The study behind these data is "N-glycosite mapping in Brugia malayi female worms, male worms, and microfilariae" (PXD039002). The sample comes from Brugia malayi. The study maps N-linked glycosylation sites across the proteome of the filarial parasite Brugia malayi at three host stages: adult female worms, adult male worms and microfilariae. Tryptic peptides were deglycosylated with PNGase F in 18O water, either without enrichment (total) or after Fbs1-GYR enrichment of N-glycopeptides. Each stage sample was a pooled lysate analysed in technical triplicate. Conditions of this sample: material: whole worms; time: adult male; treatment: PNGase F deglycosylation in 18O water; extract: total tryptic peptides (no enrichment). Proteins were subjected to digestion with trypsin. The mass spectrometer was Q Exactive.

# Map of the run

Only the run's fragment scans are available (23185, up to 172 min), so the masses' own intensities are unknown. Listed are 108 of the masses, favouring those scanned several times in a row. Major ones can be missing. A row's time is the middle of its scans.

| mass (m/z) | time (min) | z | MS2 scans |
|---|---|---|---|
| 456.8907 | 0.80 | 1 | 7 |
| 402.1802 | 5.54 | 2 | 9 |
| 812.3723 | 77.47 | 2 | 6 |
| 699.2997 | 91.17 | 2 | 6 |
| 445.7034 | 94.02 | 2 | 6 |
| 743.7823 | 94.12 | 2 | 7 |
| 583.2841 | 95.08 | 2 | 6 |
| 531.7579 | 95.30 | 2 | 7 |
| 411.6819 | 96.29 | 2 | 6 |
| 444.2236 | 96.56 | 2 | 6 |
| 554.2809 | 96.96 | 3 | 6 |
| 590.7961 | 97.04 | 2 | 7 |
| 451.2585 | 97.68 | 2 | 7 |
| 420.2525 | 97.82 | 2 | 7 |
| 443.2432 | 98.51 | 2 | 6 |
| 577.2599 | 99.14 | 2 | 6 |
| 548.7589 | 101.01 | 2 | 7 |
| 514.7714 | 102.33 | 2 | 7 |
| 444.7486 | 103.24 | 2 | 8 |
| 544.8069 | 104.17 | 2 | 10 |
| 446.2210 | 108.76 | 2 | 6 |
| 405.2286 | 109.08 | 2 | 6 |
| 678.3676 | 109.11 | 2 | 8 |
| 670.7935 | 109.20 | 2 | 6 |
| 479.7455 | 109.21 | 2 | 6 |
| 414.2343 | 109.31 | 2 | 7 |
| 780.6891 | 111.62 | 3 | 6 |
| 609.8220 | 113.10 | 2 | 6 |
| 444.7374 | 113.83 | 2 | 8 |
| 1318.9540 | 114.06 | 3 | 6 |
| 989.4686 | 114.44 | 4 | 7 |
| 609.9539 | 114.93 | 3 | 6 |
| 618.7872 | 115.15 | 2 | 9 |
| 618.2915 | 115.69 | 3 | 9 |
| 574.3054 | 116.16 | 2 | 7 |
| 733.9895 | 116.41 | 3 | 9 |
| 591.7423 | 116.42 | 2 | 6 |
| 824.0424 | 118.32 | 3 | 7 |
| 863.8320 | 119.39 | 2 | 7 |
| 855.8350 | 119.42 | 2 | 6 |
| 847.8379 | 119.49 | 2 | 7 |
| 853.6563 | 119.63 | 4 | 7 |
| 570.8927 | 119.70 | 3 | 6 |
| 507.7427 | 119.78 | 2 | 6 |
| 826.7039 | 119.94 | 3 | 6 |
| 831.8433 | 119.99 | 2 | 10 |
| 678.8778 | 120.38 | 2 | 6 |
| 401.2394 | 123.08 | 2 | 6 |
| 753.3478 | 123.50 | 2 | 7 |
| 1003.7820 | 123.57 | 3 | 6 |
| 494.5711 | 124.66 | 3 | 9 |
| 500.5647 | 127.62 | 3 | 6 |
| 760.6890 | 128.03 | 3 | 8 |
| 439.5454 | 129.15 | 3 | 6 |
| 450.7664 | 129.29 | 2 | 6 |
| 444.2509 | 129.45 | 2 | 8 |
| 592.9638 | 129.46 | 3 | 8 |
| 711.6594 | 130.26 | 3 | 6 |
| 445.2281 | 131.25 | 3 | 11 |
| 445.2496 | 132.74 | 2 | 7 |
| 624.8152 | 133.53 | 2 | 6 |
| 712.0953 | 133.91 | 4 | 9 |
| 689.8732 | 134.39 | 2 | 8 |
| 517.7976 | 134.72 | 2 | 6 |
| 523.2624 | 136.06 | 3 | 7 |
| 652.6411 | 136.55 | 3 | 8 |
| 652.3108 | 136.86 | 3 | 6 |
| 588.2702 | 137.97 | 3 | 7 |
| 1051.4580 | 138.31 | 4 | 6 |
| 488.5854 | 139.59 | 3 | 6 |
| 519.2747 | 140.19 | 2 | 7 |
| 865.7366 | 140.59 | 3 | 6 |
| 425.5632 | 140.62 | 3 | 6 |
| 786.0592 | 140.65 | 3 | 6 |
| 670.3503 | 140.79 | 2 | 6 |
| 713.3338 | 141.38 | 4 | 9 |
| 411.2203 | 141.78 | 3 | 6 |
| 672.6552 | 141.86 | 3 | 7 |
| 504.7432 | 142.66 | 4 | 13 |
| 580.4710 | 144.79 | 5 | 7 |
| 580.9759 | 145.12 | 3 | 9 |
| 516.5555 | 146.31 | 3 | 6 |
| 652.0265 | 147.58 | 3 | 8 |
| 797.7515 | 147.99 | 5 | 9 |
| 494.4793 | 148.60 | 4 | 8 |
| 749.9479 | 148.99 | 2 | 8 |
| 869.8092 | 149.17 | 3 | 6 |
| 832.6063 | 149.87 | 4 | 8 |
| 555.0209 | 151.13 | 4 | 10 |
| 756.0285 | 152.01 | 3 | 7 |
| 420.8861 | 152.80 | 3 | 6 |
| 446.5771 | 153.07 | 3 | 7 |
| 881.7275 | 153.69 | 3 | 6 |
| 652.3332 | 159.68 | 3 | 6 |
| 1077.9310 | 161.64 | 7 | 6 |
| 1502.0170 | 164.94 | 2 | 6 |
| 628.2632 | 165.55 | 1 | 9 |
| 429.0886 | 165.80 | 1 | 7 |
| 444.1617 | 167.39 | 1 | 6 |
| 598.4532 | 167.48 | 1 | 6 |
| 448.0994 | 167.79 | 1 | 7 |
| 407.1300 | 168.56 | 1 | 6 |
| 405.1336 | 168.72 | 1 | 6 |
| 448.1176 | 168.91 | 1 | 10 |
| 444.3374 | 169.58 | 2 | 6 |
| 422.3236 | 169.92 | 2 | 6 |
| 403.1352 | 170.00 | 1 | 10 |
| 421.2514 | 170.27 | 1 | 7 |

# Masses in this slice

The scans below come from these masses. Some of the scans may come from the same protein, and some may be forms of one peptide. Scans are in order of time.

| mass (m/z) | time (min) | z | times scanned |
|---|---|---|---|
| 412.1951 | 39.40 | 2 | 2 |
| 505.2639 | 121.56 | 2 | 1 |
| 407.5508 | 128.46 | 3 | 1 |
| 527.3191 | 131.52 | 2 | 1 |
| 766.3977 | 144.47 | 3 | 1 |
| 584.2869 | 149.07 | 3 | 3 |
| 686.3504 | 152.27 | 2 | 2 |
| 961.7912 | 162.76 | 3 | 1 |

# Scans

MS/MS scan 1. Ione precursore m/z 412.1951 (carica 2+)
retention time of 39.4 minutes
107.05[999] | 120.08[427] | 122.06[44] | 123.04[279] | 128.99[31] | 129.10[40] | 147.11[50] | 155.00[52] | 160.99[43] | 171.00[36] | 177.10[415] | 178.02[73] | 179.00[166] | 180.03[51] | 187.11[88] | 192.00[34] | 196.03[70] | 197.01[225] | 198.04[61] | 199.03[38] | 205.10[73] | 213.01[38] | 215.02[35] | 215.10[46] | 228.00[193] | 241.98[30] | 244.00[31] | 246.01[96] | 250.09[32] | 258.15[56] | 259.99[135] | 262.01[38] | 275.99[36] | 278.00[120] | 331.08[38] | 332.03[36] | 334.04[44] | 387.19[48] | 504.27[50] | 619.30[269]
ID: GFDVEEK (probable)
Source protein: Calponin-homology (CH) domain-containing protein (Bm7639, A0A4E9FH07)
Fragment annotation:
107.05[999] ? | 120.08[427] immonium F | 122.06[44] ? | 123.04[279] ? | 128.99[31] ? | 129.10[40] y1-H2O | 147.11[50] y1 | 155.00[52] ? | 160.99[43] ? | 171.00[36] ? | 177.10[415] a2 | 178.02[73] ? | 179.00[166] ? | 180.03[51] ? | 187.11[88] ? | 192.00[34] ? | 196.03[70] ? | 197.01[225] ? | 198.04[61] ? | 199.03[38] ? | 205.10[73] b2 | 213.01[38] ? | 215.02[35] ? | 215.10[46] ? | 228.00[193] ? | 241.98[30] ? | 244.00[31] ? | 246.01[96] ? | 250.09[32] ? | 258.15[56] y2-H2O | 259.99[135] ? | 262.01[38] ? | 275.99[36] ? | 278.00[120] ? | 331.08[38] ? | 332.03[36] ? | 334.04[44] ? | 387.19[48] y3-H2O | 504.27[50] y4 | 619.30[269] y5

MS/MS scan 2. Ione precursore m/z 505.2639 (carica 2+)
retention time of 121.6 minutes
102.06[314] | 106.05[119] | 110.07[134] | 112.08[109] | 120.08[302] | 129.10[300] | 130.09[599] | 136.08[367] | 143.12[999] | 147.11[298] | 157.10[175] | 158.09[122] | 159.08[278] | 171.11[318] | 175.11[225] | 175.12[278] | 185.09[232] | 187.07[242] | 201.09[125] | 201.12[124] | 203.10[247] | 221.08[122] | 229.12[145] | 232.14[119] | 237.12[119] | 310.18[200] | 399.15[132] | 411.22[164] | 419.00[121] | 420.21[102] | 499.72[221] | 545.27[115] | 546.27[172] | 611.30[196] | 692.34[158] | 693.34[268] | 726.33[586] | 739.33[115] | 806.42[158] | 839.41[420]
ID: GLIDAETYK (confident)
Source protein: Calponin-homology (CH) domain-containing protein (Bm7639, A0A4E9FH07)
Fragment annotation:
102.06[314] immonium E | 106.05[119] ? | 110.07[134] ? | 112.08[109] ? | 120.08[302] ? | 129.10[300] y1-H2O | 130.09[599] y1-NH3 | 136.08[367] immonium Y | 143.12[999] a2 | 147.11[298] y1 | 157.10[175] ? | 158.09[122] ? | 159.08[278] internal DA-CO | 171.11[318] b2 | 175.11[225] ? | 175.12[278] ? | 185.09[232] ? | 187.07[242] internal DA | 201.09[125] internal AE | 201.12[124] internal ID-CO | 203.10[247] ? | 221.08[122] ? | 229.12[145] internal ID | 232.14[119] ? | 237.12[119] ? | 310.18[200] y2 | 399.15[132] ? | 411.22[164] y3 | 419.00[121] ? | 420.21[102] y7++ | 499.72[221] ? | 545.27[115] ? | 546.27[172] ? | 611.30[196] y5 | 692.34[158] ? | 693.34[268] ? | 726.33[586] y6 | 739.33[115] ? | 806.42[158] ? | 839.41[420] y7

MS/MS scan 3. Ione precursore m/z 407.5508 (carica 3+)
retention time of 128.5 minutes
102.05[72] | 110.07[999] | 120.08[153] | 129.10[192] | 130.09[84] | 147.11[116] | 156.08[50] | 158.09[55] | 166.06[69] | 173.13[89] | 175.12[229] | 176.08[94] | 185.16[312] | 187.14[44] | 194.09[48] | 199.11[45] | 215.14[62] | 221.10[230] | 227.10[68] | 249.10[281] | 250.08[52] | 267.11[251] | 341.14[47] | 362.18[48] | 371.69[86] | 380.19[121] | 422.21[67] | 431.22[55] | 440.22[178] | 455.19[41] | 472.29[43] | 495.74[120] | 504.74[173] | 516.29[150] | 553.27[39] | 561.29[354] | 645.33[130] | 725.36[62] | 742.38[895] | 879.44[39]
ID: VIEHPENNLR (confident)
Source protein: Calponin-homology (CH) domain-containing protein (Bm7639, A0A4E9FH07)
Fragment annotation:
102.05[72] immonium E | 110.07[999] immonium H | 120.08[153] ? | 129.10[192] ? | 130.09[84] ? | 147.11[116] ? | 156.08[50] ? | 158.09[55] y1-NH3 | 166.06[69] ? | 173.13[89] ? | 175.12[229] y1 | 176.08[94] ? | 185.16[312] a2 | 187.14[44] ? | 194.09[48] ? | 199.11[45] internal PE-CO | 215.14[62] ? | 221.10[230] ? | 227.10[68] internal PE | 249.10[281] internal EH-H2O | 250.08[52] ? | 267.11[251] internal EH | 341.14[47] internal PEN | 362.18[48] internal IEH-H2O | 371.69[86] y6++ | 380.19[121] internal IEH | 422.21[67] ? | 431.22[55] y7-H2O++ | 440.22[178] y7++ | 455.19[41] internal PENN | 472.29[43] ? | 495.74[120] y8-H2O++ | 504.74[173] y8++ | 516.29[150] y4 | 553.27[39] ? | 561.29[354] y9++ | 645.33[130] y5 | 725.36[62] y6-NH3 | 742.38[895] y6 | 879.44[39] y7

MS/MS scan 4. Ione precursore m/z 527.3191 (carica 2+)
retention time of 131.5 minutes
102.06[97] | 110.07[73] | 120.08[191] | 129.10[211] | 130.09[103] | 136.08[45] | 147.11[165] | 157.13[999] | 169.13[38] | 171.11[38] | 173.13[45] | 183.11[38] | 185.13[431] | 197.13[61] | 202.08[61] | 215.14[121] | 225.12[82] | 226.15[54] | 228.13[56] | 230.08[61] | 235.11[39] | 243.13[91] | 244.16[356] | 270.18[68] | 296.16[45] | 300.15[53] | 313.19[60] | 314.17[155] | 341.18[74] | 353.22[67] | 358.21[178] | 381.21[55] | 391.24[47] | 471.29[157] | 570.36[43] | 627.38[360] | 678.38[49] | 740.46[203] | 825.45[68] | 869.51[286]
ID: AIELGVINPK (confident)
Source protein: Calponin-homology (CH) domain-containing protein (Bm7639, A0A4E9FH07)
Fragment annotation:
102.06[97] immonium E | 110.07[73] ? | 120.08[191] ? | 129.10[211] y1-H2O | 130.09[103] y1-NH3 | 136.08[45] ? | 147.11[165] y1 | 157.13[999] a2 | 169.13[38] ? | 171.11[38] internal LG | 173.13[45] ? | 183.11[38] ? | 185.13[431] b2 | 197.13[61] ? | 202.08[61] ? | 215.14[121] internal IE-CO | 225.12[82] internal IE-H2O | 226.15[54] y2-H2O | 228.13[56] internal IN | 230.08[61] ? | 235.11[39] ? | 243.13[91] internal IE | 244.16[356] y2 | 270.18[68] internal LGV | 296.16[45] b3-H2O | 300.15[53] internal ELG | 313.19[60] ? | 314.17[155] b3 | 341.18[74] y3-NH3 | 353.22[67] ? | 358.21[178] y3 | 381.21[55] ? | 391.24[47] ? | 471.29[157] y4 | 570.36[43] y5 | 627.38[360] y6 | 678.38[49] ? | 740.46[203] y7 | 825.45[68] ? | 869.51[286] y8

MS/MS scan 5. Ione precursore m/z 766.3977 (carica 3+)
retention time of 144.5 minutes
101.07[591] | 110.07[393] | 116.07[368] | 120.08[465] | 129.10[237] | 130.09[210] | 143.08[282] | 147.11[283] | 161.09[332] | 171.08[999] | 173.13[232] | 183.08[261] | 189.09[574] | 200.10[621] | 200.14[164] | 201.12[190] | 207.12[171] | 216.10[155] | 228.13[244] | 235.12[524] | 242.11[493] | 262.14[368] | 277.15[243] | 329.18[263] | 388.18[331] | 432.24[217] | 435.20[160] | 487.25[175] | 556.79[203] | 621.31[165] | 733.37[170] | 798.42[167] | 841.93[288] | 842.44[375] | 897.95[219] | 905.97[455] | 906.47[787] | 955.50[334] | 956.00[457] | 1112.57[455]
ID: STAQVQSIQLEPHAEFVGIDK (confident)
Source protein: Calponin-homology (CH) domain-containing protein (Bm7639, A0A4E9FH07)
Fragment annotation:
101.07[591] immonium Q | 110.07[393] immonium H | 116.07[368] ? | 120.08[465] immonium F | 129.10[237] y1-H2O | 130.09[210] y1-NH3 | 143.08[282] ? | 147.11[283] y1 | 161.09[332] a2 | 171.08[999] b2-H2O | 173.13[232] internal SI-CO | 183.08[261] ? | 189.09[574] b2 | 200.10[621] internal AQ | 200.14[164] internal QV-CO | 201.12[190] internal SI | 207.12[171] internal PH-CO | 216.10[155] internal QS | 228.13[244] internal QV | 235.12[524] internal PH | 242.11[493] b3-H2O | 262.14[368] y2 | 277.15[243] ? | 329.18[263] internal QSI | 388.18[331] b4 | 432.24[217] y4 | 435.20[160] internal EPHA | 487.25[175] b5 | 556.79[203] y10++ | 621.31[165] y11++ | 733.37[170] ? | 798.42[167] y14++ | 841.93[288] y15++ | 842.44[375] y15++ M+1 | 897.95[219] ? | 905.97[455] y16++ | 906.47[787] y16++ M+1 | 955.50[334] y17++ | 956.00[457] y17++ M+1 | 1112.57[455] y10

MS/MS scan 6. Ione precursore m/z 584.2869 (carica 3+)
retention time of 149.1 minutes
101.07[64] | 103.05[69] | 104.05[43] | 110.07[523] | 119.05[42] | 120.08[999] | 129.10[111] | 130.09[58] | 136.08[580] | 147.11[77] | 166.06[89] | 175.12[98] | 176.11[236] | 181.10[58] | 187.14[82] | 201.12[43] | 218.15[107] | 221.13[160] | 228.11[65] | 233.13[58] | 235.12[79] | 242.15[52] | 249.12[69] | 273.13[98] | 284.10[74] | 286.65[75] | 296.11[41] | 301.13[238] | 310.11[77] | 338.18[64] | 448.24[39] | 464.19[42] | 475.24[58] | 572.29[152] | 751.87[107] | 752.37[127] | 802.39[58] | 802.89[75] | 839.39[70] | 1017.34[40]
ID: FTIQLHGDPYMTEAK (probable)
Source protein: Calponin-homology (CH) domain-containing protein (Bm7639, A0A4E9FH07)
Fragment annotation:
101.07[64] immonium Q | 103.05[69] ? | 104.05[43] immonium M | 110.07[523] immonium H | 119.05[42] ? | 120.08[999] immonium F | 129.10[111] y1-H2O | 130.09[58] y1-NH3 | 136.08[580] immonium Y | 147.11[77] y1 | 166.06[89] ? | 175.12[98] ? | 176.11[236] ? | 181.10[58] ? | 187.14[82] ? | 201.12[43] y2-NH3 | 218.15[107] y2 | 221.13[160] a2 | 228.11[65] ? | 233.13[58] ? | 235.12[79] ? | 242.15[52] internal IQ | 249.12[69] b2 | 273.13[98] ? | 284.10[74] ? | 286.65[75] ? | 296.11[41] ? | 301.13[238] ? | 310.11[77] internal HGD | 338.18[64] ? | 448.24[39] y4 | 464.19[42] ? | 475.24[58] ? | 572.29[152] ? | 751.87[107] y13++ | 752.37[127] y13++ M+1 | 802.39[58] y14++ | 802.89[75] y14++ M+1 | 839.39[70] y7 | 1017.34[40] ?
Probably co-isolated: YHYC(cam)YDDYPHYR, 3+, precursor 584.57. Ions: 175.12 is y1; 301.13 is b2; 338.18 is y2; 464.19 is b3; 475.24 is y3; 572.29 is y4; 1017.34 is b7

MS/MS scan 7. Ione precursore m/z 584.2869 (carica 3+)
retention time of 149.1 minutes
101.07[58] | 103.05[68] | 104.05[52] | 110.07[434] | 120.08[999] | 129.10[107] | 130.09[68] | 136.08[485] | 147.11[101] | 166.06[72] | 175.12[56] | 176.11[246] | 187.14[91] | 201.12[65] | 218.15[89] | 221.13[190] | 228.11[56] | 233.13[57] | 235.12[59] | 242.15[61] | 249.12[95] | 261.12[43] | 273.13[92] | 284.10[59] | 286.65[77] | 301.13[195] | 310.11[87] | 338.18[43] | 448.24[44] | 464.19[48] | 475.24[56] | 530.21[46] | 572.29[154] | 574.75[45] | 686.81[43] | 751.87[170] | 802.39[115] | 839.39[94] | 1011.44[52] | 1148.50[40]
The same precursor as scan 6 and at about the same time. Shared peaks include scan 6's b2, y1, y2, y4, y7, y13++ and y14++.
ID: FTIQLHGDPYMTEAK (confident)
Source protein: Calponin-homology (CH) domain-containing protein (Bm7639, A0A4E9FH07)
Fragment annotation:
101.07[58] immonium Q | 103.05[68] ? | 104.05[52] immonium M | 110.07[434] immonium H | 120.08[999] immonium F | 129.10[107] y1-H2O | 130.09[68] y1-NH3 | 136.08[485] immonium Y | 147.11[101] y1 | 166.06[72] ? | 175.12[56] ? | 176.11[246] ? | 187.14[91] ? | 201.12[65] y2-NH3 | 218.15[89] y2 | 221.13[190] a2 | 228.11[56] ? | 233.13[57] internal PY-CO | 235.12[59] ? | 242.15[61] internal IQ | 249.12[95] b2 | 261.12[43] internal PY | 273.13[92] ? | 284.10[59] ? | 286.65[77] ? | 301.13[195] ? | 310.11[87] internal HGD | 338.18[43] ? | 448.24[44] y4 | 464.19[48] ? | 475.24[56] ? | 530.21[46] ? | 572.29[154] ? | 574.75[45] y10++ | 686.81[43] y12-NH3++ | 751.87[170] y13++ | 802.39[115] y14++ | 839.39[94] y7 | 1011.44[52] y9 | 1148.50[40] y10

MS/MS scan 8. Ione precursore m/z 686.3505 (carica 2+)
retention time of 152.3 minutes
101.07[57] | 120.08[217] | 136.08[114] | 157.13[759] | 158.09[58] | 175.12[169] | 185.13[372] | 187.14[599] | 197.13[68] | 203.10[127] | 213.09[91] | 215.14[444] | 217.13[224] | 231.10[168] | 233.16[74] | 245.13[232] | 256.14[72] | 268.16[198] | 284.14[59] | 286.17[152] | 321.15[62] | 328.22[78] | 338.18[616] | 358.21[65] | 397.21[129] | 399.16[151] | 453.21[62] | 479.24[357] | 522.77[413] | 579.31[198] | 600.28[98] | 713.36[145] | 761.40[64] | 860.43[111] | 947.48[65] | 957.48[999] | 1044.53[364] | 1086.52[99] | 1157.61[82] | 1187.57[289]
ID: AITEPFLFDYR (confident)
Source protein: Calponin-homology (CH) domain-containing protein (Bm7639, A0A4E9FH07)
Fragment annotation:
101.07[57] ? | 120.08[217] immonium F | 136.08[114] immonium Y | 157.13[759] a2 | 158.09[58] y1-NH3 | 175.12[169] y1 | 185.13[372] b2 | 187.14[599] internal IT-CO | 197.13[68] internal IT-H2O | 203.10[127] internal TE-CO | 213.09[91] internal TE-H2O | 215.14[444] internal IT | 217.13[224] internal PF-CO | 231.10[168] internal TE | 233.16[74] ? | 245.13[232] internal PF | 256.14[72] ? | 268.16[198] b3-H2O | 284.14[59] ? | 286.17[152] b3 | 321.15[62] y2-NH3 | 328.22[78] ? | 338.18[616] y2 | 358.21[65] internal PFL | 397.21[129] b4-H2O | 399.16[151] ? | 453.21[62] y3 | 479.24[357] y7++ | 522.77[413] ? | 579.31[198] ? | 600.28[98] y4 | 713.36[145] y5 | 761.40[64] ? | 860.43[111] y6 | 947.48[65] ? | 957.48[999] y7 | 1044.53[364] ? | 1086.52[99] y8 | 1157.61[82] ? | 1187.57[289] y9

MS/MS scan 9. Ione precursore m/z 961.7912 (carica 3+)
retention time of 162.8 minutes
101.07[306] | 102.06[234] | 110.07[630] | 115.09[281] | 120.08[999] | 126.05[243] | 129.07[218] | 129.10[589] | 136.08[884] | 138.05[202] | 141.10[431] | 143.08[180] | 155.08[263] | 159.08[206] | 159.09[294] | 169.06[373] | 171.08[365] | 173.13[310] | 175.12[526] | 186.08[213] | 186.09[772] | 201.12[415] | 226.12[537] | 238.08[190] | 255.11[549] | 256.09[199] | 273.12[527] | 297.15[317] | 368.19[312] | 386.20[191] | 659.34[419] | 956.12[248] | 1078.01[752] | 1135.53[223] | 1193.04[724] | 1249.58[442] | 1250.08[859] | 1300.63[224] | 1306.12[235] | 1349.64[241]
ID: GQSLIDDPQAMADLQHEFLDNLQER (probable)
Source protein: Calponin-homology (CH) domain-containing protein (Bm7639, A0A4E9FH07)
Fragment annotation:
101.07[306] immonium Q | 102.06[234] immonium E | 110.07[630] immonium H | 115.09[281] ? | 120.08[999] immonium F | 126.05[243] ? | 129.07[218] ? | 129.10[589] ? | 136.08[884] ? | 138.05[202] ? | 141.10[431] ? | 143.08[180] ? | 155.08[263] ? | 159.08[206] ? | 159.09[294] ? | 169.06[373] b2-NH3 | 171.08[365] ? | 173.13[310] internal SL-CO | 175.12[526] y1 | 186.08[213] ? | 186.09[772] b2 | 201.12[415] internal SL | 226.12[537] internal PQ | 238.08[190] ? | 255.11[549] b3-H2O | 256.09[199] b3-NH3 | 273.12[527] b3 | 297.15[317] internal PQA | 368.19[312] b4-H2O | 386.20[191] b4 | 659.34[419] y5 | 956.12[248] parent-NH3+++ | 1078.01[752] y18++ | 1135.53[223] y19++ | 1193.04[724] y20++ | 1249.58[442] y21++ | 1250.08[859] y21++ M+1 | 1300.63[224] y10 | 1306.12[235] y22++ | 1349.64[241] y23++

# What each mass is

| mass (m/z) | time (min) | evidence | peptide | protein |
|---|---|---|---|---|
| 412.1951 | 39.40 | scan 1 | GFDVEEK | Calponin-homology (CH) domain-containing protein (A0A4E9FH07) |
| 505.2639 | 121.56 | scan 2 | GLIDAETYK | Calponin-homology (CH) domain-containing protein (A0A4E9FH07) |
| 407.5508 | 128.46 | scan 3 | VIEHPENNLR | Calponin-homology (CH) domain-containing protein (A0A4E9FH07) |
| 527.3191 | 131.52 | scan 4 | AIELGVINPK | Calponin-homology (CH) domain-containing protein (A0A4E9FH07) |
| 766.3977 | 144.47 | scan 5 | STAQVQSIQLEPHAEFVGIDK | Calponin-homology (CH) domain-containing protein (A0A4E9FH07) |
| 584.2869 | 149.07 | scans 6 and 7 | FTIQLHGDPYMTEAK | Calponin-homology (CH) domain-containing protein (A0A4E9FH07) |
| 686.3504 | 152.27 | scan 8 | AITEPFLFDYR | Calponin-homology (CH) domain-containing protein (A0A4E9FH07) |
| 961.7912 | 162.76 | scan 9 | GQSLIDDPQAMADLQHEFLDNLQER | Calponin-homology (CH) domain-containing protein (A0A4E9FH07) |

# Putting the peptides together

- Scans 1, 2, 3, 4, 5, 6, 7, 8 and 9: 8 peptides of Calponin-homology (CH) domain-containing protein (Bm7639, A0A4E9FH07). These scans cover residues 2945-2959, 2964-2984, 3105-3114, 3190-3209 and 3486-3527 of its 3649 residues.